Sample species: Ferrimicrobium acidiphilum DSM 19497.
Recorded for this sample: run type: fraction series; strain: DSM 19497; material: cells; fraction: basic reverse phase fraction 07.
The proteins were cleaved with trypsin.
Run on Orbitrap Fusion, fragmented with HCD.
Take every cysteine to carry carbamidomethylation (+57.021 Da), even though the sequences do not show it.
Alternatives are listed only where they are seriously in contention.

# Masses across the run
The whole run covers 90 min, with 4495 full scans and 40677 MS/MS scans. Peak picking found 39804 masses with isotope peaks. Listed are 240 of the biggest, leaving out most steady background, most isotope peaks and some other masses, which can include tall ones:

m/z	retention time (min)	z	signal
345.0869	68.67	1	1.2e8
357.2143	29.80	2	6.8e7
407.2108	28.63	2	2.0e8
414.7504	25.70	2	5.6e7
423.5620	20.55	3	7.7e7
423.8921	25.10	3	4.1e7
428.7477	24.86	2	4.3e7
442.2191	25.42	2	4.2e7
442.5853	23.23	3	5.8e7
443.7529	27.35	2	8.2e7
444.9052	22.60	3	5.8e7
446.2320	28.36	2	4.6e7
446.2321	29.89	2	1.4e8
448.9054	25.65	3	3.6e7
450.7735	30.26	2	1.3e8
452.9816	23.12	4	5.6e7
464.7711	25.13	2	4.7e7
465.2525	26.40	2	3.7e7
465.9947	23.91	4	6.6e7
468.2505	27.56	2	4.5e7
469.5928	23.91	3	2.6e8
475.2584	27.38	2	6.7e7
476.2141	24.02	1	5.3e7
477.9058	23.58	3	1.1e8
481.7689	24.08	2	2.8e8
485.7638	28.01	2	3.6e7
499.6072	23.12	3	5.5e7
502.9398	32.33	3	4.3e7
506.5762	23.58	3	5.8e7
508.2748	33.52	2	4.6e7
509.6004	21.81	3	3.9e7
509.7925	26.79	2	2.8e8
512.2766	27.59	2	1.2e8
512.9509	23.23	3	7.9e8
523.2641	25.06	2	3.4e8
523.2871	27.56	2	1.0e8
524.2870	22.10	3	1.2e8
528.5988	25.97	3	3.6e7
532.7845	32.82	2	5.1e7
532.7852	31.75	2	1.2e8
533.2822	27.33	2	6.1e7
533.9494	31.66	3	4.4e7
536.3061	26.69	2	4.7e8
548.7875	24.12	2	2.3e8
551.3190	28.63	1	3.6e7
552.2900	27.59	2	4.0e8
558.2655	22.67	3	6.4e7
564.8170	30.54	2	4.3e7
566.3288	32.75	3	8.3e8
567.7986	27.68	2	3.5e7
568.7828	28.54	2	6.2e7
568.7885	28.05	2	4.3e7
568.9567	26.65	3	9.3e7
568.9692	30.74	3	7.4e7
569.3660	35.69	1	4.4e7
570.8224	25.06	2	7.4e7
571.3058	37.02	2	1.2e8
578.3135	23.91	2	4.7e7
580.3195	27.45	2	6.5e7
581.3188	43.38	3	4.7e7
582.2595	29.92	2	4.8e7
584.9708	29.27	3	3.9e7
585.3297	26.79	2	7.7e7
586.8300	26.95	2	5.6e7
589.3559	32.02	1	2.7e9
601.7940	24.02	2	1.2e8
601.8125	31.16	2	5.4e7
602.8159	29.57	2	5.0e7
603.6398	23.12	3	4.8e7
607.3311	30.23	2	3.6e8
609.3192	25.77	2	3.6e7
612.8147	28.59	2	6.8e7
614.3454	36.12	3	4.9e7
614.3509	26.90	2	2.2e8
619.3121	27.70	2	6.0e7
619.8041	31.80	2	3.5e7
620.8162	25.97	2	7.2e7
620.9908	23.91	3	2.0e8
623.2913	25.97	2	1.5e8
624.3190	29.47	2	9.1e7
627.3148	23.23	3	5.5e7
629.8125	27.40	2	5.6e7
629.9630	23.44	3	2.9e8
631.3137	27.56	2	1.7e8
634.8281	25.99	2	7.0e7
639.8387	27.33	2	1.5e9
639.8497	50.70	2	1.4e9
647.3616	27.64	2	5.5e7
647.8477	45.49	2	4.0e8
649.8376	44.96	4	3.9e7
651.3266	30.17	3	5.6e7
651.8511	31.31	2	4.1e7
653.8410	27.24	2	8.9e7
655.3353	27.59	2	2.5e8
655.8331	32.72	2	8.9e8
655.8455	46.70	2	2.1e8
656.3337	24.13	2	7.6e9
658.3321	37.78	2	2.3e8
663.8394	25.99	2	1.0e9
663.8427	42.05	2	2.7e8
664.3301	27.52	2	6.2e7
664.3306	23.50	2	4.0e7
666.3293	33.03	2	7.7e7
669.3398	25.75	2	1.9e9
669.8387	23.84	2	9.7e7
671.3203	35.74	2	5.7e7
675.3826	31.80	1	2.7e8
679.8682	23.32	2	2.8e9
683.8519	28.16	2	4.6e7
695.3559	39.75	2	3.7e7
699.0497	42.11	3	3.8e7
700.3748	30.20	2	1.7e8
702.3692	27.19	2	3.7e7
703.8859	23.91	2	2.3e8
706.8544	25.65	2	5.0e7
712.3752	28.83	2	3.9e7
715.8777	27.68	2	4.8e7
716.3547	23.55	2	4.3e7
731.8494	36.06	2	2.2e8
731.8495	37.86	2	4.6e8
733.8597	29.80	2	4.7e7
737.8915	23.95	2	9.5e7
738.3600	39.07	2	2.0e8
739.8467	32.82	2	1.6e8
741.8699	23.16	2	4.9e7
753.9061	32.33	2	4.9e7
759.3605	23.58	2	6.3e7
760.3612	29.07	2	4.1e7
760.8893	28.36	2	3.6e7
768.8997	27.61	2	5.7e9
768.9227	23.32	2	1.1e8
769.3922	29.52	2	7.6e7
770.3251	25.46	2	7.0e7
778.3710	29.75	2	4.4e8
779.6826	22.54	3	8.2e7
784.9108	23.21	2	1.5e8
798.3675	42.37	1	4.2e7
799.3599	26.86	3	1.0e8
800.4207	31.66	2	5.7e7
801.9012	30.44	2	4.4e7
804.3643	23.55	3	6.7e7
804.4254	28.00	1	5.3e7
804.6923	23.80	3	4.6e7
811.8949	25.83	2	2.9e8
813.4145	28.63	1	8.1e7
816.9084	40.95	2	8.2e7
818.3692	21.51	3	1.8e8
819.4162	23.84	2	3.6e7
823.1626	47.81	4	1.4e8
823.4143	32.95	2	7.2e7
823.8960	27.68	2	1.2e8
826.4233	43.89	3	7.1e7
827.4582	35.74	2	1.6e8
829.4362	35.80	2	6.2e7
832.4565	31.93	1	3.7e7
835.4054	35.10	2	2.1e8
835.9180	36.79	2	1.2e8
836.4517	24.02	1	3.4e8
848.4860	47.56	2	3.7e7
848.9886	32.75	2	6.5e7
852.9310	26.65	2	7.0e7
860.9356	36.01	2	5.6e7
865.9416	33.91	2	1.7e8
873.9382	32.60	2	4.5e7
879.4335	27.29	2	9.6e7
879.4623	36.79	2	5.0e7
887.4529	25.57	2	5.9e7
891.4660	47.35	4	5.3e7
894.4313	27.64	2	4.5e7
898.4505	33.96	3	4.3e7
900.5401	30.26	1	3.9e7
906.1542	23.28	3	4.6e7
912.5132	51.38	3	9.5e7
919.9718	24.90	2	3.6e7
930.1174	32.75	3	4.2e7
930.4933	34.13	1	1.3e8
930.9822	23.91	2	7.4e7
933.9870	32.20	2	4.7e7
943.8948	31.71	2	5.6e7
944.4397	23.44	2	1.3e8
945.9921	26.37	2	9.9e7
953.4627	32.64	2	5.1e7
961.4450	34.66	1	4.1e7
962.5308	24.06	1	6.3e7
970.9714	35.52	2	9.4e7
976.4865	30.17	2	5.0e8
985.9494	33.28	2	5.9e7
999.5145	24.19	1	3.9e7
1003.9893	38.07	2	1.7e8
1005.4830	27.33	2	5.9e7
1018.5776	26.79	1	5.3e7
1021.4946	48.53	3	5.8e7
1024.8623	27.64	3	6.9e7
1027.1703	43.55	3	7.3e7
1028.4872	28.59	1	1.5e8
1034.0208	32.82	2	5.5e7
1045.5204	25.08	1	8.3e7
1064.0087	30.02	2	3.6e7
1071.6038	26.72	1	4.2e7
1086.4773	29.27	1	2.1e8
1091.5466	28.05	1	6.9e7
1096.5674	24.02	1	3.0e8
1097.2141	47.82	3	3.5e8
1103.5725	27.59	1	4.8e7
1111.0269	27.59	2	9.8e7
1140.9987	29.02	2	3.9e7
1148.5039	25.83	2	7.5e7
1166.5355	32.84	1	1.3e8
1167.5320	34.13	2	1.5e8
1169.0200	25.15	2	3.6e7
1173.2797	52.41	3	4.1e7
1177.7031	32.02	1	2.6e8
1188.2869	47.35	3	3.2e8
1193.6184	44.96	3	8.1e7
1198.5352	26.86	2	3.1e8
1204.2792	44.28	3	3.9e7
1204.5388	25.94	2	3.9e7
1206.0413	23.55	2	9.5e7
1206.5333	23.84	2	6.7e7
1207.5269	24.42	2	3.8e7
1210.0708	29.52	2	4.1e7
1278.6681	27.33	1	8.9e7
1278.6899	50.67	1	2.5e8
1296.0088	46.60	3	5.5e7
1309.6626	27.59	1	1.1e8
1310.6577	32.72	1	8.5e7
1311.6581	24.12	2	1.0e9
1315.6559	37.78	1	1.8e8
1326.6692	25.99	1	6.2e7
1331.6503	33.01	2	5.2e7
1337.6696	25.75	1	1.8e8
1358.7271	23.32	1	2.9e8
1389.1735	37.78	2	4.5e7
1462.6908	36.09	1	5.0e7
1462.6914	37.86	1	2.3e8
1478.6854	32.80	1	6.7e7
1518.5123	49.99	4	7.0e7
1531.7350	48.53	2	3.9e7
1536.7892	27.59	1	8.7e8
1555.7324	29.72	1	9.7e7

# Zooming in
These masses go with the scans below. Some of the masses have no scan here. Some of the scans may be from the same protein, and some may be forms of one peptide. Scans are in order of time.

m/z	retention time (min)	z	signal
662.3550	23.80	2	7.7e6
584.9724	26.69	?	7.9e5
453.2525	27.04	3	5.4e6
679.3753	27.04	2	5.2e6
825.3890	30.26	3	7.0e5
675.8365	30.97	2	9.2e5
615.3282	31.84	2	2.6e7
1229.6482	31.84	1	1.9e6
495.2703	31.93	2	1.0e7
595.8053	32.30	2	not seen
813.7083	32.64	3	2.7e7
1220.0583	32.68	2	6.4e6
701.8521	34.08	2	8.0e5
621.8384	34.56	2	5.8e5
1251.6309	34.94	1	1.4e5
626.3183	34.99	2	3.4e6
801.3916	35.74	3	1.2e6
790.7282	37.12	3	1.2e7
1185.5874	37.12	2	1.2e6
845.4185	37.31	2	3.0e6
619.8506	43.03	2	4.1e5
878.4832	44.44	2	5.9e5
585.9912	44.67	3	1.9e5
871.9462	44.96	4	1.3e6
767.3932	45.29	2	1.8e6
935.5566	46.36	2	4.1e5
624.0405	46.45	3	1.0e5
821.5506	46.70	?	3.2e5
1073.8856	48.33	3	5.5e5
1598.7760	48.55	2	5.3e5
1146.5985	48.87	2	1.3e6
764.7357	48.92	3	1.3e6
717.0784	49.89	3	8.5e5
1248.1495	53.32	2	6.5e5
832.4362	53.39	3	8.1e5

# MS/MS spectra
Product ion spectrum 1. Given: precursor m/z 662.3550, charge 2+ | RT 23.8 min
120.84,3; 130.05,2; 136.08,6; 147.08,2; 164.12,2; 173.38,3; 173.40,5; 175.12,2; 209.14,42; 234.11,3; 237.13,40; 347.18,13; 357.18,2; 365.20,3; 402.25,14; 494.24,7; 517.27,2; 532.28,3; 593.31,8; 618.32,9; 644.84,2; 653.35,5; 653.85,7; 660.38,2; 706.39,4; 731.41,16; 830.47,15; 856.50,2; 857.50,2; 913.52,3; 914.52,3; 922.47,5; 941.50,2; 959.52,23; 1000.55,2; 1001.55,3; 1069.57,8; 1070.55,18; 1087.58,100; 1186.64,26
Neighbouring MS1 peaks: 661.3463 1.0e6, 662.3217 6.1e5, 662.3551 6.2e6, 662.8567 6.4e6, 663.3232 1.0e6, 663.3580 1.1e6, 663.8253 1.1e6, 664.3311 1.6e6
Annotated peaks: y_1+ = 175.12 | y_3+ = 402.25 | y_4+ = 517.27 | y_5+ = 618.32 | y_6+ = 731.41 | y_7+ = 830.47 | y_8+ = 959.52 | y_9+ = 1087.58 | y_10+ = 1186.64 | b_2+ = 237.13 | b_3+ = 365.20 | b_4+ = 494.24 | b_5+ = 593.31 | b_6+ = 706.39 | b_8+ = 922.47 | y_8-H2O+ = 941.50 | y_9-H2O+ = 1069.57 | y_9-NH3+ = 1070.55 | b_3-H2O+ = 347.18 | a_2+ = 209.14 | prec-H2O++ = 653.35 | prec-NH3++ = 653.85 | internal-VQE = 357.18
Candidates, best first:
#1 HVQEVITDLNR - 0.99

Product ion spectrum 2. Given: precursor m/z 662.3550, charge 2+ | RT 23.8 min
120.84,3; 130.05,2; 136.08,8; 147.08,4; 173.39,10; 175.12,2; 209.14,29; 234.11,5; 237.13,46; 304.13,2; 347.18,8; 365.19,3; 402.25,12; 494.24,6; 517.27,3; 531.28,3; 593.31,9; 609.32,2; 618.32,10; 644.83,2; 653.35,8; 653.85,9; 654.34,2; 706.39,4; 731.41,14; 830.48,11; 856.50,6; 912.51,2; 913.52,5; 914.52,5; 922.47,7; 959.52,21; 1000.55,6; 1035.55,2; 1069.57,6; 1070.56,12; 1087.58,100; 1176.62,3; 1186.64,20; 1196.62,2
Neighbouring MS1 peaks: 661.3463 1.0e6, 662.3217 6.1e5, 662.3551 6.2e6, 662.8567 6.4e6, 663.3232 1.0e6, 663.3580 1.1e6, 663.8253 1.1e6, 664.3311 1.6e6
Same precursor as scan 1 and at about the same time. Shared peaks include that scan's y_3+, y_4+, y_5+, y_6+, y_7+, y_8+, y_9+ and y_10+.
Annotated peaks: y_1+ = 175.12 | y_3+ = 402.25 | y_4+ = 517.27 | y_5+ = 618.32 | y_6+ = 731.41 | y_7+ = 830.48 | y_8+ = 959.52 | y_9+ = 1087.58 | y_10+ = 1186.64 | b_2+ = 237.13 | b_3+ = 365.19 | b_4+ = 494.24 | b_5+ = 593.31 | b_6+ = 706.39 | b_8+ = 922.47 | b_9+ = 1035.55 | y_9-H2O+ = 1069.57 | y_9-NH3+ = 1070.56 | b_3-H2O+ = 347.18 | a_2+ = 209.14 | prec-H2O++ = 653.35 | prec-NH3++ = 653.85
Candidates, best first:
#1 HVQEVITDLNR - 0.99

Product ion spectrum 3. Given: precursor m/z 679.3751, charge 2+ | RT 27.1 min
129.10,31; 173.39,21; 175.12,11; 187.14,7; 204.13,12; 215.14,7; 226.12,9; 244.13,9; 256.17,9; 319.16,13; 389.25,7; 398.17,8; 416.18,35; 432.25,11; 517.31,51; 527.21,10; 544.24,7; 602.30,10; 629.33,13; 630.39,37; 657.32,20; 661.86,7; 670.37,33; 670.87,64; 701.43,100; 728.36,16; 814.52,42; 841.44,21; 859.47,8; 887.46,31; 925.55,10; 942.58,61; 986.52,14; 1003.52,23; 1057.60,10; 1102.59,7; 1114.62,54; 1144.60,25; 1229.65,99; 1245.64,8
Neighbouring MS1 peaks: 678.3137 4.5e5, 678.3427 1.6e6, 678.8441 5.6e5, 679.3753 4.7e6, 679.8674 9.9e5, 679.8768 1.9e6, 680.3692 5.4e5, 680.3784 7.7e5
Annotated peaks: y_1+ = 175.12 | y_3+ = 389.25 | y_5+ = 517.31 | y_6+ = 630.39 | y_7+ = 701.43 | y_8+ = 814.52 | y_9+ = 942.58 | y_10+ = 1057.60 | y_11+ = 1114.62 | y_12+ = 1229.65 | b_2+ = 244.13 | b_4+ = 416.18 | b_5+ = 544.24 | b_6+ = 657.32 | b_7+ = 728.36 | b_8+ = 841.44 | y_9-NH3+ = 925.55 | b_2-H2O+ = 226.12 | b_4-H2O+ = 398.17 | b_5-NH3+ = 527.21 | a_6+ = 629.33 | prec-H2O++ = 670.37 | prec-NH3++ = 670.87 | internal-LT-CO = 187.14 | internal-LT = 215.14
Candidates, best first:
#1 KDGDQIAIGALTR - 0.99

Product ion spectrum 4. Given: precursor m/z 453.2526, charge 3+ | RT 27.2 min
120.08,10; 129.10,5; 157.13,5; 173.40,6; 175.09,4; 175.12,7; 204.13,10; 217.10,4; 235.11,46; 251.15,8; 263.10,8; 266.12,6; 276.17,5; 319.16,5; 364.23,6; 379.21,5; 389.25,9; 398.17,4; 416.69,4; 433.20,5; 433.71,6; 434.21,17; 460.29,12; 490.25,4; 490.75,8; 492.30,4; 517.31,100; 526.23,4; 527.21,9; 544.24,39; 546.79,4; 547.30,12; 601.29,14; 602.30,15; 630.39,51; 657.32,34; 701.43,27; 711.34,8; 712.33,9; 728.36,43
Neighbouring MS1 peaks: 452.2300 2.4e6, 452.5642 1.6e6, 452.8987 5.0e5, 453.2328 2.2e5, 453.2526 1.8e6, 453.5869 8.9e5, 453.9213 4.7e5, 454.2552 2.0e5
The same neutral mass as scan 3, in a different charge state and at about the same time. The peaks in common include scan 3's b_5+, b_6+, b_7+, y_1+, y_3+, y_5+, y_6+ and y_7+.
Annotated peaks: y_1+ = 175.12 | y_2+ = 276.17 | y_3+ = 389.25 | y_4+ = 460.29 | y_5+ = 517.31 | y_6+ = 630.39 | y_7+ = 701.43 | b_5+ = 544.24 | b_6+ = 657.32 | b_7+ = 728.36 | b_4-H2O+ = 398.17 | b_5-H2O+ = 526.23 | b_5-NH3+ = 527.21
Candidates, best first:
#1 KDGDQIAIGALTR - 0.99

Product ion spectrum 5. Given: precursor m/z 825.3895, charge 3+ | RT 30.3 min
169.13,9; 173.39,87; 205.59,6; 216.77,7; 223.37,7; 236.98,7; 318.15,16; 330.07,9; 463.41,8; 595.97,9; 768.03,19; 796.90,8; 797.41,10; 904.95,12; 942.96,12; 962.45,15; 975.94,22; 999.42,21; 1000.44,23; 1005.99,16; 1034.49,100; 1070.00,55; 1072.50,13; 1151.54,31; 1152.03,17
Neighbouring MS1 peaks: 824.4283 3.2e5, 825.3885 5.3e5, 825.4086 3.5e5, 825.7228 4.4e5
Annotated peaks: y_15++ = 796.90 | y_17++ = 904.95 | y_18++ = 962.45 | y_19++ = 1005.99 | y_20++ = 1034.49 | y_21++ = 1070.00 | y_22+++ = 768.03 | b_12+ = 1151.54 | b_3-H2O+ = 318.15
Candidates, best first:
#1 ATYAGSDSEAVVSYRPGDLAMGEK - 0.90

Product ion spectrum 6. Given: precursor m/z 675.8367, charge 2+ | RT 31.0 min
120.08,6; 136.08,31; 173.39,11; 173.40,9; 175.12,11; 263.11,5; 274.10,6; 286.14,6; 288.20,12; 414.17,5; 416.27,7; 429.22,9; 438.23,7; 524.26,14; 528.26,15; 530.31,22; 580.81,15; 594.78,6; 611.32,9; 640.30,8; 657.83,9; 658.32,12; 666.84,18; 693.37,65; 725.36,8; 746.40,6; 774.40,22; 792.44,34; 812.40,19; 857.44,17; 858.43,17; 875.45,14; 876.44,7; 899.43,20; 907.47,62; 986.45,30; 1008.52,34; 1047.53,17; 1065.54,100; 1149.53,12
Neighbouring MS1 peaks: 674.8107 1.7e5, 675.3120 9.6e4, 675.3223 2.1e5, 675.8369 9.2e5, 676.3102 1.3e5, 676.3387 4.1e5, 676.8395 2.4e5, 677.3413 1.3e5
Annotated peaks: y_1+ = 175.12 | y_2+ = 288.20 | y_3+ = 416.27 | y_4+ = 530.31 | y_5+ = 693.37 | y_6+ = 792.44 | y_7+ = 907.47 | y_8+ = 1008.52 | y_9+ = 1065.54 | b_3+ = 286.14 | y_9-H2O+ = 1047.53 | y_9-H2O++ = 524.26 | y_10-H2O++ = 580.81 | b_7-H2O+ = 640.30 | prec-H2O++ = 666.84 | internal-GTD = 274.10 | imm Y = 136.08
Candidates, best first:
#1 GDIGTDVYNQLR - 0.99

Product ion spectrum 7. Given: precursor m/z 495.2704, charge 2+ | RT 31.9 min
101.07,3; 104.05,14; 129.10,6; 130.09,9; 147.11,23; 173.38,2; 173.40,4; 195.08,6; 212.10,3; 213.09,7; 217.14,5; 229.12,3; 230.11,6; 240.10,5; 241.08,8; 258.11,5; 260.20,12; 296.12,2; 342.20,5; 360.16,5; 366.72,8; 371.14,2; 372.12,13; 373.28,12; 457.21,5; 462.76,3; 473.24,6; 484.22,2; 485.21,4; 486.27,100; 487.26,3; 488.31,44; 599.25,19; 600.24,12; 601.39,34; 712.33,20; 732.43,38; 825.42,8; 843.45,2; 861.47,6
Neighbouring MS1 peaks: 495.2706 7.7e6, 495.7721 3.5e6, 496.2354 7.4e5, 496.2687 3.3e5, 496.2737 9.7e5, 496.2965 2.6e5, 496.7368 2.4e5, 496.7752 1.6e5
Annotated peaks: y_1+ = 147.11 | y_2+ = 260.20 | y_3+ = 373.28 | y_4+ = 488.31 | y_5+ = 601.39 | y_6+ = 732.43 | y_6++ = 366.72 | y_7+ = 861.47 | b_2+ = 258.11 | y_1-H2O+ = 129.10 | y_1-NH3+ = 130.09 | b_2-H2O+ = 240.10 | b_2-NH3+ = 241.08 | b_3-H2O+ = 371.14 | b_3-NH3+ = 372.12 | b_4-H2O+ = 484.22 | b_4-NH3+ = 485.21 | b_5-H2O+ = 599.25 | b_5-NH3+ = 600.24 | b_6-H2O+ = 712.33 | b_7-H2O+ = 825.42 | a_1+ = 101.07 | a_2+ = 230.11 | prec-H2O++ = 486.27 | internal-ID = 229.12 | internal-IDL = 342.20 | internal-MID = 360.16 | internal-MIDL = 473.24 | imm M = 104.05
Candidates, best first:
#1 QEMIDLIK - 0.99

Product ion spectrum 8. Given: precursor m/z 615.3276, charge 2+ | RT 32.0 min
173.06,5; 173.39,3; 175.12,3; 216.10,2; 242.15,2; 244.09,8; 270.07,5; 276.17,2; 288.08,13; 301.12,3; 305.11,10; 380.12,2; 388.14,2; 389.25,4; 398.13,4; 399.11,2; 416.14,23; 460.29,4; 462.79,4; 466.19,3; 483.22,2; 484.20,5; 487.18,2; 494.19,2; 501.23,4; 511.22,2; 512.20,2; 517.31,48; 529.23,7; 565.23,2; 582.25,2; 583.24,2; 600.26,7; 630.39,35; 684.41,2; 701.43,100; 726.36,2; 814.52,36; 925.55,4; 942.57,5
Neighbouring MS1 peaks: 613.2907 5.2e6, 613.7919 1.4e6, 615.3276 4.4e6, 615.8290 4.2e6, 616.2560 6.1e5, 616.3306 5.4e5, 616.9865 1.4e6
Relative to scan 3, the neutral mass is about 128.10 Da lighter. Shared peaks include that scan's y_1+, y_3+, y_5+, y_6+, y_7+, y_8+ and y_9+. Shifted by that mass: scan 3's b_4+ to 288.08 (b_3+ here), b_5+ to 416.14 (b_4+ here), b_6+ to 529.23 (b_5+ here), b_7+ to 600.26 (b_6+ here).
Annotated peaks: y_1+ = 175.12 | y_2+ = 276.17 | y_3+ = 389.25 | y_4+ = 460.29 | y_5+ = 517.31 | y_6+ = 630.39 | y_7+ = 701.43 | y_8+ = 814.52 | y_9+ = 942.57 | b_2+ = 173.06 | b_3+ = 288.08 | b_4+ = 416.14 | b_5+ = 529.23 | b_6+ = 600.26 | y_7-NH3+ = 684.41 | y_9-NH3+ = 925.55 | y_9-H2O++ = 462.79 | b_3-H2O+ = 270.07 | b_4-H2O+ = 398.13 | b_4-NH3+ = 399.11 | b_5-H2O+ = 511.22 | b_5-NH3+ = 512.20 | b_6-H2O+ = 582.25 | b_6-NH3+ = 583.24 | a_4+ = 388.14 | a_5+ = 501.23 | internal-DQ-CO = 216.10 | internal-QI = 242.15 | internal-DQ = 244.09 | internal-GDQ = 301.12
Candidates, best first:
#1 DGDQIAIGALTR - 0.99

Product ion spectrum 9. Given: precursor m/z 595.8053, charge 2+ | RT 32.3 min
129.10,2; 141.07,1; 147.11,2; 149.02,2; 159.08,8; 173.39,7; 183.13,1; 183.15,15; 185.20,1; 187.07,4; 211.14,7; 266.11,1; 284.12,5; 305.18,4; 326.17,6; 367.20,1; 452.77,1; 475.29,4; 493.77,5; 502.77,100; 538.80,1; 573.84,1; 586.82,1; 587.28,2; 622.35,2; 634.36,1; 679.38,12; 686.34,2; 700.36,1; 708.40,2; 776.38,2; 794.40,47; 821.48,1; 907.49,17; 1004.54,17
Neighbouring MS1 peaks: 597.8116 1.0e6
Annotated peaks: y_1+ = 147.11 | y_3+ = 305.18 | y_5+ = 475.29 | y_6+ = 622.35 | y_7+ = 679.38 | y_8+ = 794.40 | y_9+ = 907.49 | y_10+ = 1004.54 | y_10++ = 502.77 | b_2+ = 187.07 | b_3+ = 284.12 | y_1-H2O+ = 129.10 | y_10-H2O++ = 493.77 | b_3-H2O+ = 266.11 | a_2+ = 159.08 | internal-PI-CO = 183.15 | internal-PI = 211.14 | internal-PID = 326.17 | internal-PIDGFG = 587.28
Candidates, best first:
#1 DAPIDGFGIGTK - 0.99

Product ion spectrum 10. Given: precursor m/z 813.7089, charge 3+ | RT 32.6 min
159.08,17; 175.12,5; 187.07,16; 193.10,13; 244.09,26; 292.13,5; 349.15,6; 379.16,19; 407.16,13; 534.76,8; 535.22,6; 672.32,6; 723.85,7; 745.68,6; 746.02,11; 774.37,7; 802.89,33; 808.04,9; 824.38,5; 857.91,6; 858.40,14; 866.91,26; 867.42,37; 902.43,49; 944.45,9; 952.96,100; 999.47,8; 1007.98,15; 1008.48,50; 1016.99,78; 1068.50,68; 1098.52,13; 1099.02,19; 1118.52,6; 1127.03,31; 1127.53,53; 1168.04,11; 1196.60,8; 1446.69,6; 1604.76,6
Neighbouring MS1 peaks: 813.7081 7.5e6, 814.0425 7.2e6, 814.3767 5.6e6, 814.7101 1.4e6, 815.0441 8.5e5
Annotated peaks: y_1+ = 175.12 | y_6+ = 824.38 | y_8+ = 1068.50 | y_8++ = 534.76 | y_9+ = 1196.60 | y_11+ = 1446.69 | y_11++ = 723.85 | y_12++ = 774.37 | y_13+ = 1604.76 | y_13++ = 802.89 | y_14++ = 866.91 | y_15++ = 902.43 | y_16++ = 952.96 | y_17++ = 1016.99 | y_18++ = 1098.52 | y_19++ = 1127.03 | b_2+ = 187.07 | b_3+ = 244.09 | b_4+ = 407.16 | y_14-H2O++ = 857.91 | y_14-NH3++ = 858.40 | y_16-NH3++ = 944.45 | y_17-H2O++ = 1007.98 | y_17-NH3++ = 1008.48 | y_19-NH3++ = 1118.52 | a_2+ = 159.08 | a_4+ = 379.16 | prec-NH3+++ = 808.04 | internal-YQ = 292.13 | internal-GYQ = 349.15 | y_14++ isotope = 867.42 | y_18++ isotope = 1099.02 | y_19++ isotope = 1127.53
Candidates, best first:
#1 DAGYQTAQGTSYKPFYEELDR - 0.99

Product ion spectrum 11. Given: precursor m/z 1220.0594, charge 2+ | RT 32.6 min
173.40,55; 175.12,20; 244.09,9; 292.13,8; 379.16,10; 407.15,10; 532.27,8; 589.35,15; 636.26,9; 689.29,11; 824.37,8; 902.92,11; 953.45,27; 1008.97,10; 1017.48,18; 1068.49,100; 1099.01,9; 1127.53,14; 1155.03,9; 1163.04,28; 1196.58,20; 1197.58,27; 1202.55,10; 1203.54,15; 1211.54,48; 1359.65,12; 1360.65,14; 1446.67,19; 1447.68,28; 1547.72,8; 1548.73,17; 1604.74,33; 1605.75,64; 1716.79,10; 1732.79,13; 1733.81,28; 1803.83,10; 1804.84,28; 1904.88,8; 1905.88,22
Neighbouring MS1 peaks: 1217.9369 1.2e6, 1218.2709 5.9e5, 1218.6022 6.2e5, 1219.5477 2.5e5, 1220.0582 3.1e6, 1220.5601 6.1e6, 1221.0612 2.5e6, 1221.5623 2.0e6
Same neutral mass as scan 10, at another charge and at about the same time. The peaks in common include scan 10's b_3+, b_4+, y_1+, y_6+, y_8+, y_9+, y_11+ and y_13+.
Annotated peaks: y_1+ = 175.12 | y_4+ = 532.27 | y_6+ = 824.37 | y_8+ = 1068.49 | y_9+ = 1196.58 | y_10+ = 1359.65 | y_11+ = 1446.67 | y_12+ = 1547.72 | y_13+ = 1604.74 | y_14+ = 1732.79 | y_15+ = 1803.83 | y_16+ = 1904.88 | b_3+ = 244.09 | b_4+ = 407.15 | b_6+ = 636.26 | y_7-H2O+ = 953.45 | b_7-H2O+ = 689.29 | a_4+ = 379.16 | prec-NH3++ = 1211.54 | y_9+ isotope = 1197.58 | y_10+ isotope = 1360.65 | y_11+ isotope = 1447.68 | y_13+ isotope = 1605.75
Candidates, best first:
#1 DAGYQTAQGTSYKPFYEELDR - 0.99

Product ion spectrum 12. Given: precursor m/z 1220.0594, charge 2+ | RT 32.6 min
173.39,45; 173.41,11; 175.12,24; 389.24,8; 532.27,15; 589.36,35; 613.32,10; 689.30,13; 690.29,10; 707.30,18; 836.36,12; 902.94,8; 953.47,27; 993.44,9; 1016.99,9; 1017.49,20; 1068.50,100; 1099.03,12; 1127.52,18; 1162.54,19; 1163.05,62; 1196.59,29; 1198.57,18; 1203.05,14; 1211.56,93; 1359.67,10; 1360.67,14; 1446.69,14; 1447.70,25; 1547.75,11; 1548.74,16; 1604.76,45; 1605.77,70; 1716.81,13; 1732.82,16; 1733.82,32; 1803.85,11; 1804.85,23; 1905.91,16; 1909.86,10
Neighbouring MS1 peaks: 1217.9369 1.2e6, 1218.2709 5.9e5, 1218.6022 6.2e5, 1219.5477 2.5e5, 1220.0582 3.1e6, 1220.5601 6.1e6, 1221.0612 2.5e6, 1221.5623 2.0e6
Same precursor as scan 11 and at about the same time. The peaks in common include scan 11's y_8+, y_9+, y_10+, y_11+, y_12+, y_13+, y_14+ and y_15+.
Annotated peaks: y_1+ = 175.12 | y_4+ = 532.27 | y_8+ = 1068.50 | y_9+ = 1196.59 | y_10+ = 1359.67 | y_11+ = 1446.69 | y_12+ = 1547.75 | y_13+ = 1604.76 | y_14+ = 1732.82 | y_15+ = 1803.85 | y_17++ = 1016.99 | y_20++ = 1162.54 | b_7+ = 707.30 | b_10+ = 993.44 | b_7-H2O+ = 689.30 | prec-NH3++ = 1211.56 | y_17++ isotope = 1017.49 | y_10+ isotope = 1360.67 | y_12+ isotope = 1548.74 | y_13+ isotope = 1605.77 | y_14+ isotope = 1733.82 | y_15+ isotope = 1804.85
Candidates, best first:
#1 DAGYQTAQGTSYKPFYEELDR - 0.99

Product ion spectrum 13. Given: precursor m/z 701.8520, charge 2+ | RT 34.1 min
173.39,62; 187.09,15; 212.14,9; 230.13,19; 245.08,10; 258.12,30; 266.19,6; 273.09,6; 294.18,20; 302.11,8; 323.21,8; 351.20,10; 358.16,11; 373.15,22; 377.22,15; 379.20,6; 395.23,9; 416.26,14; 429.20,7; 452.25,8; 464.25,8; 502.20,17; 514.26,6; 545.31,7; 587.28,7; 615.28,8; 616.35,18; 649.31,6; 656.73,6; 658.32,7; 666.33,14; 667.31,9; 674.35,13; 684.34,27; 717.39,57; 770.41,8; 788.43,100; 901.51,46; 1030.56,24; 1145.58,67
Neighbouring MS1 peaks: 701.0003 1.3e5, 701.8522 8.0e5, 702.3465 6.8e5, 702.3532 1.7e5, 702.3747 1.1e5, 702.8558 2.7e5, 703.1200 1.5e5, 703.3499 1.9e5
Annotated peaks: y_4+ = 416.26 | y_5+ = 545.31 | y_6+ = 616.35 | y_7+ = 717.39 | y_8+ = 788.43 | y_9+ = 901.51 | y_10+ = 1030.56 | y_11+ = 1145.58 | y_12++ = 666.33 | b_2+ = 258.12 | b_3+ = 373.15 | b_4+ = 502.20 | b_5+ = 615.28 | y_8-H2O+ = 770.41 | a_2+ = 230.13 | a_5+ = 587.28 | internal-DE = 245.08 | internal-WD = 302.11 | internal-DEL = 358.16 | internal-DELA = 429.20
Candidates, best first:
#1 AWDELATAEGIAR - 0.99

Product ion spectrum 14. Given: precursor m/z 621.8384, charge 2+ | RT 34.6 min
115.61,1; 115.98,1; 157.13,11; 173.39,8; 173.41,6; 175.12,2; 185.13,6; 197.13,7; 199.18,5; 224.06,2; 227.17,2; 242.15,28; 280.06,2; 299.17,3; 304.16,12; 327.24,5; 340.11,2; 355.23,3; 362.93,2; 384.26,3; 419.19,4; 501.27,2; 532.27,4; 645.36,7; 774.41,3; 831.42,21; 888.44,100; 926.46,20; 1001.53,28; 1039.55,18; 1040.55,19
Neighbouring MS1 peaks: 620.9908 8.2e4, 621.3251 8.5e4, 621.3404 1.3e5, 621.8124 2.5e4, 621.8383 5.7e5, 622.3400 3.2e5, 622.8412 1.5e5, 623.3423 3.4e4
Annotated peaks: y_1+ = 175.12 | y_2+ = 304.16 | y_3+ = 419.19 | y_4+ = 532.27 | y_5+ = 645.36 | y_7+ = 831.42 | y_8+ = 888.44 | y_9+ = 1001.53 | y_9++ = 501.27 | b_3+ = 242.15 | b_4+ = 355.23 | a_4+ = 327.24 | internal-AL-CO = 157.13 | internal-AL = 185.13 | internal-LL-CO = 199.18 | internal-LL = 227.17
Candidates, best first:
#1 GALLGGQ[+0.9840]LLDQ[+0.9840]R - 0.99

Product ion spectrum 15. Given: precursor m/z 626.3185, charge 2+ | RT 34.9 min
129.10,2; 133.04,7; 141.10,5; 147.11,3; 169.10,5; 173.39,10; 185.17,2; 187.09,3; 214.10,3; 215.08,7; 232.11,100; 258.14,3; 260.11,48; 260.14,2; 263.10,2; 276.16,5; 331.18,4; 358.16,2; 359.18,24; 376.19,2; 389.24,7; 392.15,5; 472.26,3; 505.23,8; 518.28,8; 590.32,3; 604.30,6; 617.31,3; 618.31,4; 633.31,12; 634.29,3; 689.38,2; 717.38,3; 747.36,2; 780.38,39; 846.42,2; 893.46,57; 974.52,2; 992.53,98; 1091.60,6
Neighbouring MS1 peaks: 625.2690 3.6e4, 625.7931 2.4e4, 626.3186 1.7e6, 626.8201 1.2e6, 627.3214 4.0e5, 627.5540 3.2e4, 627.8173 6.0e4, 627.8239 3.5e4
Annotated peaks: y_1+ = 147.11 | y_2+ = 276.16 | y_3+ = 389.24 | y_4+ = 518.28 | y_5+ = 633.31 | y_6+ = 780.38 | y_7+ = 893.46 | y_8+ = 992.53 | y_9+ = 1091.60 | b_2+ = 260.11 | b_3+ = 359.18 | b_4+ = 472.26 | y_1-H2O+ = 129.10 | y_2-H2O+ = 258.14 | y_8-H2O+ = 974.52 | a_1+ = 133.04 | a_2+ = 232.11 | a_3+ = 331.18 | prec-H2O++ = 617.31 | internal-FD = 263.10 | internal-DEI = 358.16 | internal-LFD = 376.19 | internal-FDE = 392.15 | internal-LFDE = 505.23
Candidates, best first:
#1 CVVLFDEIEK - 0.99

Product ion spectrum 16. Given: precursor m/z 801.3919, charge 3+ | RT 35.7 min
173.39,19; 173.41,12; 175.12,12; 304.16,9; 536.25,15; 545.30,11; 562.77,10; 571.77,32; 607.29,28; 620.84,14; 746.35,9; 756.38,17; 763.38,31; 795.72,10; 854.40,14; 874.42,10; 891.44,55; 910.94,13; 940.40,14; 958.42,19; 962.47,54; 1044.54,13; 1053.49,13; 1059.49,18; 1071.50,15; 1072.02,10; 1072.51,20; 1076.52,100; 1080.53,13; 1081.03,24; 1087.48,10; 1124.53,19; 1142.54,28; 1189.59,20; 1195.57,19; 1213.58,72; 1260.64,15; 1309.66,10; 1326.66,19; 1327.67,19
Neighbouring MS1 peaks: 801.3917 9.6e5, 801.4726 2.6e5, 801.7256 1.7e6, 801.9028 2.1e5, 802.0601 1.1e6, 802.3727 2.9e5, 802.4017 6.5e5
Annotated peaks: y_1+ = 175.12 | y_2+ = 304.16 | y_4+ = 545.30 | y_5+ = 763.38 | y_6+ = 891.44 | y_7+ = 962.47 | y_8+ = 1076.52 | y_9+ = 1189.59 | y_10+ = 1260.64 | y_18++ = 1080.53 | b_8+ = 958.42 | b_9+ = 1071.50 | b_9++ = 536.25 | b_10+ = 1142.54 | b_10++ = 571.77 | b_11+ = 1213.58 | b_11++ = 607.29 | b_12+ = 1326.66 | b_14++ = 756.38 | y_5-NH3+ = 746.35 | y_6-NH3+ = 874.42 | y_8-NH3+ = 1059.49 | y_18-NH3++ = 1072.02 | b_8-H2O+ = 940.40 | b_9-H2O+ = 1053.49 | b_10-H2O+ = 1124.53 | b_10-H2O++ = 562.77 | b_11-H2O+ = 1195.57 | prec-NH3+++ = 795.72 | y_18-NH3++ isotope = 1072.51 | y_18++ isotope = 1081.03 | b_12+ isotope = 1327.67
Candidates, best first:
#1 ELADDREELAALNAQW[+31.9898]QLER - 0.90

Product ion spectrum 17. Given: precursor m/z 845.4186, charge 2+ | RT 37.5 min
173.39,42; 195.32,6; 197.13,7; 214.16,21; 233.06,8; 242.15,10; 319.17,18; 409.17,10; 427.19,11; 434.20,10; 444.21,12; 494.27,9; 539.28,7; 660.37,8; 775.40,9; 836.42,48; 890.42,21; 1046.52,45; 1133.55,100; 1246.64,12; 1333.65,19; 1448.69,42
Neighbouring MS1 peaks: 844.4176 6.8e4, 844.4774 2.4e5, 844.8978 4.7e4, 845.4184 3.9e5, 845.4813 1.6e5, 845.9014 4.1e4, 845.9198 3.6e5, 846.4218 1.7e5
Annotated peaks: y_3+ = 319.17 | y_4+ = 434.20 | y_6+ = 660.37 | y_7+ = 775.40 | y_8+ = 890.42 | y_10+ = 1046.52 | y_11+ = 1133.55 | y_12+ = 1246.64 | y_13+ = 1333.65 | y_14+ = 1448.69 | b_2+ = 242.15 | b_4+ = 444.21 | b_4-NH3+ = 427.19 | b_5-H2O+ = 539.28 | a_2+ = 214.16 | prec-H2O++ = 836.42
Candidates, best first:
#1 QIDSISGVDDLLDGSR - 0.99

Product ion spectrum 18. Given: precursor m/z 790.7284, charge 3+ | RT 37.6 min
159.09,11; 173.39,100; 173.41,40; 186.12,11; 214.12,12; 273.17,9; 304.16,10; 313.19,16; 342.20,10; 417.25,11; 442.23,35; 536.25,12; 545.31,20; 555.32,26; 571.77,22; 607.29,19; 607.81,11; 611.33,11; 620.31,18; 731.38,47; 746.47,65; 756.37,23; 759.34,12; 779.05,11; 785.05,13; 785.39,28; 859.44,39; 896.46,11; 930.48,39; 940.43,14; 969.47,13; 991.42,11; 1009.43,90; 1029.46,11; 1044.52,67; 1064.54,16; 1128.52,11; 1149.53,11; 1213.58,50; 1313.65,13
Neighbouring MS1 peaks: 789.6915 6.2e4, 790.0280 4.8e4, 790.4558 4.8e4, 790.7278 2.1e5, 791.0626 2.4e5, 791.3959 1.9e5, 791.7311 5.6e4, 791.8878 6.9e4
Compared with scan 16, the neutral mass is about 31.99 Da lighter. Recurring here: scan 16's b_9++, b_10++, b_11+, b_11++, b_14++, y_2+ and y_4+. Moved by the same mass, divided by the ion's charge: that scan's y_5+ to 731.38, y_6+ to 859.44, y_7+ to 930.48, y_8+ to 1044.52, y_18++ to 1064.54.
Annotated peaks: y_2+ = 304.16 | y_3+ = 417.25 | y_4+ = 545.31 | y_5+ = 731.38 | y_6+ = 859.44 | y_7+ = 930.48 | y_8+ = 1044.52 | y_18++ = 1064.54 | b_9++ = 536.25 | b_10++ = 571.77 | b_11+ = 1213.58 | b_11++ = 607.29 | b_14++ = 756.37 | prec-NH3+++ = 785.05 | imm W = 159.09 | prec-NH3+++ isotope = 785.39
Candidates, best first:
#1 ELADDREELAALNAQWQLER - 0.99

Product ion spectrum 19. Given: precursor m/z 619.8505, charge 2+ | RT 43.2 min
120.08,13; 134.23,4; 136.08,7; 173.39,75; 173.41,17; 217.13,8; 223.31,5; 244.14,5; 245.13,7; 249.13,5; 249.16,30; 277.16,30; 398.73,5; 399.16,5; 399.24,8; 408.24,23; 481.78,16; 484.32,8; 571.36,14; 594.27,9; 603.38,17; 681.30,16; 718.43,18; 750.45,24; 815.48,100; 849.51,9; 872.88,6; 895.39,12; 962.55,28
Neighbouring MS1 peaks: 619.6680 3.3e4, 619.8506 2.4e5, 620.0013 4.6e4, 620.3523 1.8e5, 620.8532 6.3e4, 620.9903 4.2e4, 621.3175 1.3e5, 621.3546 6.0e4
Annotated peaks: y_4+ = 484.32 | y_5+ = 571.36 | y_6+ = 718.43 | y_7+ = 815.48 | y_7++ = 408.24 | y_8+ = 962.55 | y_8++ = 481.78 | b_2+ = 277.16 | y_7-H2O++ = 399.24 | a_2+ = 249.16 | internal-FP-CO = 217.13 | internal-FP = 245.13 | imm F = 120.08 | imm Y = 136.08
Candidates, best first:
#1 LYFPFSPVLR - 0.99

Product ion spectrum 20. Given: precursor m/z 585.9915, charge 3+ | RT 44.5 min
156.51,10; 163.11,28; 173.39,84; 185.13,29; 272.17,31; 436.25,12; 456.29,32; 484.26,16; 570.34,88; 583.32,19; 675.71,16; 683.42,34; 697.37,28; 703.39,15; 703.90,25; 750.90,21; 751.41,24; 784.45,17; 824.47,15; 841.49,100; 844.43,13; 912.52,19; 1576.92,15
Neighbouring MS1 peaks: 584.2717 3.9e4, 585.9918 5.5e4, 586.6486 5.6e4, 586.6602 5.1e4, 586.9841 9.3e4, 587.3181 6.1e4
Annotated peaks: y_2+ = 272.17 | y_4+ = 456.29 | y_5+ = 570.34 | y_6+ = 683.42 | y_8+ = 841.49 | y_9+ = 912.52 | y_14++ = 750.90 | b_2+ = 185.13 | b_5+ = 484.26 | b_6+ = 583.32 | b_7+ = 697.37 | b_8+ = 844.43 | y_8-NH3+ = 824.47 | y_14++ isotope = 751.41
Candidates, best first:
#1 IAAPMVNFASALNALPR - 0.99

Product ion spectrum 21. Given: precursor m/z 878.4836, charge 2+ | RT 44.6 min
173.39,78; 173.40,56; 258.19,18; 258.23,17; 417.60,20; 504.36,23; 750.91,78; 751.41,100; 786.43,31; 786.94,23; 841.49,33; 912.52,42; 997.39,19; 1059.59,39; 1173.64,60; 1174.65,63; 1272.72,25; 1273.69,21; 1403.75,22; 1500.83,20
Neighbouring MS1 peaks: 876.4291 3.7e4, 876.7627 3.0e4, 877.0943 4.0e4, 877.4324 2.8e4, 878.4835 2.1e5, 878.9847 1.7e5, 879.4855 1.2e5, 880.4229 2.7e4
Same neutral mass as scan 20, in a different charge state and at about the same time. Shared peaks include that scan's y_8+, y_9+ and y_14++.
Annotated peaks: y_8+ = 841.49 | y_9+ = 912.52 | y_10+ = 1059.59 | y_11+ = 1173.64 | y_12+ = 1272.72 | y_13+ = 1403.75 | y_14++ = 750.91 | y_15++ = 786.43 | y_14++ isotope = 751.41 | y_11+ isotope = 1174.65
Candidates, best first:
#1 IAAPMVNFASALNALPR - 0.99

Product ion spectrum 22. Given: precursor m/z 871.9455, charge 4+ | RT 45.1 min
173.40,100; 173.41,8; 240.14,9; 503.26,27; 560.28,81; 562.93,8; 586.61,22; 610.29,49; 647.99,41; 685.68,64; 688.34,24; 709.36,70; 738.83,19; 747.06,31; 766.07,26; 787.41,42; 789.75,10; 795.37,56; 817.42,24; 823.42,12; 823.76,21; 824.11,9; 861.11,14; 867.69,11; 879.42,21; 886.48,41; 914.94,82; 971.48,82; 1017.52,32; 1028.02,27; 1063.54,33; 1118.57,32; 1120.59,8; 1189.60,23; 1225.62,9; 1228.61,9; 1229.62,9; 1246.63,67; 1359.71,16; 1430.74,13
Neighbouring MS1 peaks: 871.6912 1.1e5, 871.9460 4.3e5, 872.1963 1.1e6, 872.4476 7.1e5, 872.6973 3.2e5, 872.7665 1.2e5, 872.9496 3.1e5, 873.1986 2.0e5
Annotated peaks: y_5+ = 503.26 | y_6+ = 560.28 | y_7+ = 688.34 | y_8+ = 787.41 | y_9+ = 886.48 | y_10+ = 1017.52 | y_11+ = 1118.57 | y_12+ = 1189.60 | y_13+ = 1246.63 | y_14+ = 1359.71 | y_15+ = 1430.74 | b_17++ = 738.83 | b_18++ = 795.37 | b_19+++ = 562.93 | b_20++ = 879.42 | b_20+++ = 586.61 | b_21++ = 914.94 | b_21+++ = 610.29 | b_22++ = 971.48 | b_22+++ = 647.99 | b_23++ = 1028.02 | b_23+++ = 685.68 | b_24++ = 1063.54 | b_24+++ = 709.36 | b_25+++ = 747.06 | b_26+++ = 766.07 | b_27+++ = 789.75 | b_28+++ = 823.42 | y_13-H2O+ = 1228.61 | b_28-H2O++ = 1225.62 | prec-NH3++++ = 867.69 | internal-PAA = 240.14 | b_28+++ isotope = 823.76 | y_13-H2O+ isotope = 1229.62
Candidates, best first:
#1 HAGTIGGSTAHGDGAADLPAALLALGATMVVQGPSGSR - 0.90

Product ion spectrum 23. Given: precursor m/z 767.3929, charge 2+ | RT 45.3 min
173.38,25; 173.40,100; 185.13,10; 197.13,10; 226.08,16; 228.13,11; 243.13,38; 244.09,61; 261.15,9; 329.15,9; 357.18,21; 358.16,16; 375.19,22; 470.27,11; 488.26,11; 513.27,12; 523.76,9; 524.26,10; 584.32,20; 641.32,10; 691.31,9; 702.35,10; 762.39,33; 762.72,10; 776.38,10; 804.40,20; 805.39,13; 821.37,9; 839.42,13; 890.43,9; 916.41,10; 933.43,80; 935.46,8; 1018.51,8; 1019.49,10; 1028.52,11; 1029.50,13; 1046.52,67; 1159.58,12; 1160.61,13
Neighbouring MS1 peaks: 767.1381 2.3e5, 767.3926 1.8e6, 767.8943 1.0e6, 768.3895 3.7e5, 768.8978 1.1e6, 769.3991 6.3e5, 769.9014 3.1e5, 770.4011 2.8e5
Annotated peaks: y_2+ = 261.15 | y_3+ = 375.19 | b_2+ = 185.13 | b_5+ = 513.27 | b_7+ = 641.32 | b_8+ = 804.40 | b_9+ = 933.43 | b_10+ = 1046.52 | y_2-H2O+ = 243.13 | y_3-H2O+ = 357.18 | y_3-NH3+ = 358.16 | b_9-NH3+ = 916.41 | b_10-NH3+ = 1029.50 | internal-NE-H2O = 226.08 | internal-LN = 228.13 | internal-NE = 244.09 | internal-AQE = 329.15
Candidates, best first:
#1 IAAQEAGYELLNEL - 0.99

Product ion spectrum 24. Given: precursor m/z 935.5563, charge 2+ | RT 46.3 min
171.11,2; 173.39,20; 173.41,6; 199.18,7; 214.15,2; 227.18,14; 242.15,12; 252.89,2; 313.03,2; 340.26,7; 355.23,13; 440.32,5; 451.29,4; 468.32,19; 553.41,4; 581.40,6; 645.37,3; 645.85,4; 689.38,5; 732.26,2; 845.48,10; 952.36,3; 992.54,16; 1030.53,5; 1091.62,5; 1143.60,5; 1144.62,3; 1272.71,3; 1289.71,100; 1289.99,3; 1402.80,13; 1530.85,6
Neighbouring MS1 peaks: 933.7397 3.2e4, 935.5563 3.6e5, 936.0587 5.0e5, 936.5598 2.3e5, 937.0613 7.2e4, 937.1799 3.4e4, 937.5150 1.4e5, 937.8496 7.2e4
Annotated peaks: y_6+ = 689.38 | y_8+ = 845.48 | y_9+ = 992.54 | y_12+ = 1289.71 | y_13+ = 1402.80 | y_14+ = 1530.85 | b_2+ = 227.18 | b_3+ = 340.26 | b_4+ = 468.32 | b_5+ = 581.40 | b_4-NH3+ = 451.29 | a_2+ = 199.18 | a_4+ = 440.32 | a_5+ = 553.41 | internal-IQ-CO = 214.15 | internal-IQ = 242.15 | internal-LIQ = 355.23
Candidates, best first:
#1 LLIQLPTVFGVTAEQIK - 0.99

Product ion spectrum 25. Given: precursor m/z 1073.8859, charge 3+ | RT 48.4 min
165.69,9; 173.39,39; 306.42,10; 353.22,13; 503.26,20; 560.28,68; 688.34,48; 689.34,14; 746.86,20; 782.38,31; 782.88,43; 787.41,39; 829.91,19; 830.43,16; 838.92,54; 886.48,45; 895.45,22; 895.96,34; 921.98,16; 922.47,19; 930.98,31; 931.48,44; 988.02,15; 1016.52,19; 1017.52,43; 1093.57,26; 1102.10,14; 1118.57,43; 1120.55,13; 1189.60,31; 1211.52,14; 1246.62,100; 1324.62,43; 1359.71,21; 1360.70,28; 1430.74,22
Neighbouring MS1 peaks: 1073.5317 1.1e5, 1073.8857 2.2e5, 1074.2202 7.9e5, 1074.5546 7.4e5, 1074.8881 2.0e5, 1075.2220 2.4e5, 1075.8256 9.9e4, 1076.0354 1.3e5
Against scan 22, this peptide measures about 265.12 Da lighter. The peaks in common include scan 22's y_8+, y_9+, y_10+, y_11+, y_12+, y_13+, y_14+ and y_15+. Shifted by that mass, divided by the ion's charge: scan 22's b_20++ to 746.86 (b_17++ here), b_22++ to 838.92 (b_19++ here), b_23++ to 895.45 (b_20++ here), b_24++ to 930.98 (b_21++ here).
Annotated peaks: y_5+ = 503.26 | y_6+ = 560.28 | y_7+ = 688.34 | y_8+ = 787.41 | y_9+ = 886.48 | y_10+ = 1017.52 | y_11+ = 1118.57 | y_12+ = 1189.60 | y_13+ = 1246.62 | y_14+ = 1359.71 | y_15+ = 1430.74 | b_9+ = 782.38 | b_14+ = 1211.52 | b_15+ = 1324.62 | b_17++ = 746.86 | b_19++ = 838.92 | b_20++ = 895.45 | b_21++ = 930.98 | b_19-H2O++ = 829.91 | b_21-H2O++ = 921.98 | b_20++ isotope = 895.96 | b_21++ isotope = 931.48 | y_14+ isotope = 1360.70
Candidates, best first:
#1 TIGGSTAHGDGAADLPAALLALGATMVVQGPSGSR - 0.90

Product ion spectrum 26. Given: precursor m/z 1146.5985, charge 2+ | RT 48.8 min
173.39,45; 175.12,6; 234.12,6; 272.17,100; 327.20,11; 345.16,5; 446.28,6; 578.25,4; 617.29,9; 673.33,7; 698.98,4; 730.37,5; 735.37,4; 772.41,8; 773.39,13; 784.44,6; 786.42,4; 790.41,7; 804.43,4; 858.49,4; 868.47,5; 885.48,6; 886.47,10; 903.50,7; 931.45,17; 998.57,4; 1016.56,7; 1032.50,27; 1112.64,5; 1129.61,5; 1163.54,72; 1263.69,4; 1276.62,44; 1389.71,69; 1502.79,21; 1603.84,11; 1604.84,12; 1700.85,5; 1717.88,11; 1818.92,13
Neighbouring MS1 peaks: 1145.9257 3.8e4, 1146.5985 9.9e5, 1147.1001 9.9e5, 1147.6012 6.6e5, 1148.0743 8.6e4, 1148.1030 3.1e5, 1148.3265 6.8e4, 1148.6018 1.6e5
Annotated peaks: y_1+ = 175.12 | y_2+ = 272.17 | y_5+ = 617.29 | y_6+ = 730.37 | y_8+ = 931.45 | y_9+ = 1032.50 | y_10+ = 1163.54 | y_11+ = 1276.62 | y_12+ = 1389.71 | y_13+ = 1502.79 | y_14+ = 1603.84 | y_15+ = 1717.88 | y_16+ = 1818.92 | b_3+ = 327.20 | b_7+ = 790.41 | b_8+ = 903.50 | y_15-NH3+ = 1700.85 | b_7-H2O+ = 772.41 | b_7-NH3+ = 773.39 | b_8-H2O+ = 885.48 | b_8-NH3+ = 886.47 | b_9-H2O+ = 998.57 | b_10-NH3+ = 1112.64 | y_14+ isotope = 1604.84
Candidates, best first:
#1 LVNFTNTILIMTSNLTEDPR - 0.99

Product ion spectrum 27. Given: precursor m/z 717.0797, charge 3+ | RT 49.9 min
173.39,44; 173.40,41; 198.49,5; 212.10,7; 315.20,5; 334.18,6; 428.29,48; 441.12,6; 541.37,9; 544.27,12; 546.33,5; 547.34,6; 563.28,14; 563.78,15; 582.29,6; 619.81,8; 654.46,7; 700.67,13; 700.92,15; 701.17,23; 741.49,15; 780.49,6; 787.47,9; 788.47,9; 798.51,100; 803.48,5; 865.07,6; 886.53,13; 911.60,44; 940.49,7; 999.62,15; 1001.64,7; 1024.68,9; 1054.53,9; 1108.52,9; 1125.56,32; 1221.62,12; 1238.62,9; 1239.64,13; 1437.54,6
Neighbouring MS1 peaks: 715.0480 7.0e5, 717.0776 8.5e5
Annotated peaks: y_4+ = 428.29 | y_5+ = 541.37 | y_6+ = 654.46 | y_7+ = 741.49 | y_8+ = 798.51 | y_9+ = 911.60 | y_10+ = 1024.68 | y_16++ = 803.48 | b_6+ = 544.27 | b_11+ = 1054.53 | b_12+ = 1125.56 | b_3-H2O+ = 212.10 | b_12-NH3+ = 1108.52 | b_13-NH3+ = 1221.62 | internal-PIN[+0.9840]ANA = 582.29
Candidates, best first:
#1 ASALSNPIN[+0.9840]ANALLGSILPALK - 0.70
#2 ASALSNPINAN[+0.9840]ALLGSILPALK - 0.15
Too few site-determining ions to place the modification firmly.

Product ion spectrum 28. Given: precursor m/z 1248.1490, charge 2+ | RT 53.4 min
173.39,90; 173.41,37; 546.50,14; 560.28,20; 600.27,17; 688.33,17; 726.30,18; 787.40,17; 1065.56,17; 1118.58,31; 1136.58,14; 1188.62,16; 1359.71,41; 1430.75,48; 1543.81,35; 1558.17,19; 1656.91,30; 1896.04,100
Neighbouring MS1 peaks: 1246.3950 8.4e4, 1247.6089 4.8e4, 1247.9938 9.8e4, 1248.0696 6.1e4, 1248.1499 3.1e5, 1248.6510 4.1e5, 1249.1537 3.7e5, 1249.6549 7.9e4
Against scan 25, the neutral mass is about 724.35 Da lighter. The peaks in common include that scan's y_6+, y_7+, y_8+, y_11+, y_14+ and y_15+. Moved by the same mass: that scan's b_15+ to 600.27 (b_7+ here).
Annotated peaks: y_6+ = 560.28 | y_7+ = 688.33 | y_8+ = 787.40 | y_11+ = 1118.58 | y_14+ = 1359.71 | y_15+ = 1430.75 | y_16+ = 1543.81 | y_17+ = 1656.91 | y_20+ = 1896.04 | b_7+ = 600.27 | b_12+ = 1065.56 | b_13+ = 1136.58
Candidates, best first:
#1 GDGAADLPAALLALGATMVVQGPSGSR - 0.90

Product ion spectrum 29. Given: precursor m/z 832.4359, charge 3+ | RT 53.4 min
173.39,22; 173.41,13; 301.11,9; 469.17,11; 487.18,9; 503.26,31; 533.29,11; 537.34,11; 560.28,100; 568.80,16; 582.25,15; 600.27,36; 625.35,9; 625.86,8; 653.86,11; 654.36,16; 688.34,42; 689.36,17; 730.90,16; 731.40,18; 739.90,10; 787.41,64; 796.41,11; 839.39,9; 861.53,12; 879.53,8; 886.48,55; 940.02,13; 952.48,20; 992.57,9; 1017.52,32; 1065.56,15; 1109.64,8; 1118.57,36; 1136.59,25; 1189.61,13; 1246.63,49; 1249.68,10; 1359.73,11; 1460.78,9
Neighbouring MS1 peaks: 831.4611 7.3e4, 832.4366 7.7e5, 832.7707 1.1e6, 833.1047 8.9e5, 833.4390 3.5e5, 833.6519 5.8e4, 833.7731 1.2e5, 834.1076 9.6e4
Same neutral mass as scan 28, in a different charge state and at about the same time. Recurring here: that scan's b_7+, b_12+, b_13+, y_6+, y_7+, y_8+, y_11+ and y_14+.
Annotated peaks: y_5+ = 503.26 | y_6+ = 560.28 | y_7+ = 688.34 | y_8+ = 787.41 | y_9+ = 886.48 | y_10+ = 1017.52 | y_11+ = 1118.57 | y_12+ = 1189.61 | y_13+ = 1246.63 | y_14+ = 1359.73 | b_4+ = 301.11 | b_6+ = 487.18 | b_7+ = 600.27 | b_10+ = 839.39 | b_11+ = 952.48 | b_12+ = 1065.56 | b_13+ = 1136.59 | b_14+ = 1249.68 | y_20-NH3++ = 940.02 | b_6-H2O+ = 469.17 | b_7-H2O+ = 582.25 | b_17-H2O+ = 1460.78 | internal-PAALLA = 537.34
Candidates, best first:
#1 GDGAADLPAALLALGATMVVQGPSGSR - 0.99

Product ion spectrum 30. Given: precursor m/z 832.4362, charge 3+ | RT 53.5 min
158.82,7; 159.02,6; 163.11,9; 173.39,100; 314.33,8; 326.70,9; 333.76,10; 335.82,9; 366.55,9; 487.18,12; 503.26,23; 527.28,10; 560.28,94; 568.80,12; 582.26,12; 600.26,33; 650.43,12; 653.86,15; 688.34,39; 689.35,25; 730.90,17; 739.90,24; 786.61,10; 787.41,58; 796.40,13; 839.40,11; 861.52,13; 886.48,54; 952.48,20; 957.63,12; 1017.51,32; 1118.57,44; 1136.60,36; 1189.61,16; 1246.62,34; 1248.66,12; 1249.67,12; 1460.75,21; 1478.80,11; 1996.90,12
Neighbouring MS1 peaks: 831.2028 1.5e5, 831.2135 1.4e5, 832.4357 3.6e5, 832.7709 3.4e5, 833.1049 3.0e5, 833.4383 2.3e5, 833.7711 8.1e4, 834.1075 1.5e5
Same precursor as scan 29 and at about the same time. The peaks in common include scan 29's y_6+, y_7+, y_8+, y_9+, y_10+, y_11+, y_12+ and y_13+.
Annotated peaks: y_5+ = 503.26 | y_6+ = 560.28 | y_7+ = 688.34 | y_8+ = 787.41 | y_9+ = 886.48 | y_10+ = 1017.51 | y_11+ = 1118.57 | y_12+ = 1189.61 | y_13+ = 1246.62 | b_6+ = 487.18 | b_7+ = 600.26 | b_10+ = 839.40 | b_11+ = 952.48 | b_13+ = 1136.60 | b_14+ = 1249.67 | b_17+ = 1478.80 | b_7-H2O+ = 582.26 | b_17-H2O+ = 1460.75
Candidates, best first:
#1 GDGAADLPAALLALGATMVVQGPSGSR - 0.99

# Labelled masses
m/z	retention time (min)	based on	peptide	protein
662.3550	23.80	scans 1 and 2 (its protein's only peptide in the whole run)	HVQEVITDLNR	pheA1 (rests on one peptide)
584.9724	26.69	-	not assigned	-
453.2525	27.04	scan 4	KDGDQIAIGALTR	cutM1
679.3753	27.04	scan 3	KDGDQIAIGALTR	cutM1
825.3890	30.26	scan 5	ATYAGSDSEAVVSYRPGDLAMGEK	yvhJ
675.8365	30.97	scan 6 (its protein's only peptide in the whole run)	GDIGTDVYNQLR	mcbR2 (rests on one peptide)
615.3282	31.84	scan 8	DGDQIAIGALTR	cutM1
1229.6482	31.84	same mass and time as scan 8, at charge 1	DGDQIAIGALTR	cutM1
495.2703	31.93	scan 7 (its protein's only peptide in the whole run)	QEMIDLIK	DUF948 domain-containing protein (A0A0D8FXP8) (rests on one peptide)
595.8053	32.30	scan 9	DAPIDGFGIGTK	pncB1
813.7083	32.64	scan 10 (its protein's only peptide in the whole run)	DAGYQTAQGTSYKPFYEELDR	DUF8094 domain-containing protein (A0A0D8FQL1) (rests on one peptide)
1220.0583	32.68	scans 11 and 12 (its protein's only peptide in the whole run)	DAGYQTAQGTSYKPFYEELDR	DUF8094 domain-containing protein (A0A0D8FQL1) (rests on one peptide)
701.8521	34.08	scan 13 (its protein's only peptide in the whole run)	AWDELATAEGIAR	thiL (rests on one peptide)
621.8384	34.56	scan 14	GALLGGQ[+0.9840]LLDQ[+0.9840]R	rplJ
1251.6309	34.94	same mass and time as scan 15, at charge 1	CVVLFDEIEK	clpB
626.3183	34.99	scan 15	CVVLFDEIEK	clpB
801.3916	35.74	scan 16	ELADDREELAALNAQW[+31.9898]QLER	clpB
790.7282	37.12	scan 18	ELADDREELAALNAQWQLER	clpB
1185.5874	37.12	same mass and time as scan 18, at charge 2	ELADDREELAALNAQWQLER	clpB
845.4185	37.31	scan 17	QIDSISGVDDLLDGSR	cobN
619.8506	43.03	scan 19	LYFPFSPVLR	pncB1
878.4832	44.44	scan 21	IAAPMVNFASALNALPR	rplJ
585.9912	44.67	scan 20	IAAPMVNFASALNALPR	rplJ
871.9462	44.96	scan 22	HAGTIGGSTAHGDGAADLPAALLALGATMVVQGPSGSR	cutM1
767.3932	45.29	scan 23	IAAQEAGYELLNEL	rplJ
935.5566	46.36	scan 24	LLIQLPTVFGVTAEQIK	clpB
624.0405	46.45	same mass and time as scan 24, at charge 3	LLIQLPTVFGVTAEQIK	clpB
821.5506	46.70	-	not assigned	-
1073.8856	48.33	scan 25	TIGGSTAHGDGAADLPAALLALGATMVVQGPSGSR	cutM1
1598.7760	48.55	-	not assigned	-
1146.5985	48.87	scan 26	LVNFTNTILIMTSNLTEDPR	clpB
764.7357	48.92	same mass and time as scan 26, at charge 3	LVNFTNTILIMTSNLTEDPR	clpB
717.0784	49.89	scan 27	ASALSNPIN[+0.9840]ANALLGSILPALK (site uncertain)	yvhJ
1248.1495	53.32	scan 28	GDGAADLPAALLALGATMVVQGPSGSR	cutM1
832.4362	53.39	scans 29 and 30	GDGAADLPAALLALGATMVVQGPSGSR	cutM1

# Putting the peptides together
- Scans 3, 4, 8, 22, 25, 28, 29 and 30: 5 peptides of Carbon monoxide dehydrogenase medium chain (cutM1, A0A0D8FX23). These scans cover residues 64-76 and 107-144 of its 270 residues.
- Scans 5 and 27: 2 peptides of Putative transcriptional regulator YvhJ (yvhJ, A0A0D8FXJ1). These scans cover residues 274-295 and 414-437 of its 530 residues.
- Scans 9 and 19: 2 peptides of Nicotinate phosphoribosyltransferase (pncB1, A0A0D8FYM0). These scans cover residues 117-126 and 309-320 of its 452 residues.
- Scans 14, 20, 21 and 23: 3 peptides of Large ribosomal subunit protein uL10 (rplJ, A0A0D8FWM3). These scans cover residues 63-76, 111-122 and 144-160 of its 176 residues.
- Scans 15, 16, 18, 24 and 26: 4 peptides of Chaperone protein ClpB (clpB, A0A0D8FVV8). These scans cover residues 109-125, 435-454, 663-672 and 697-716 of its 826 residues.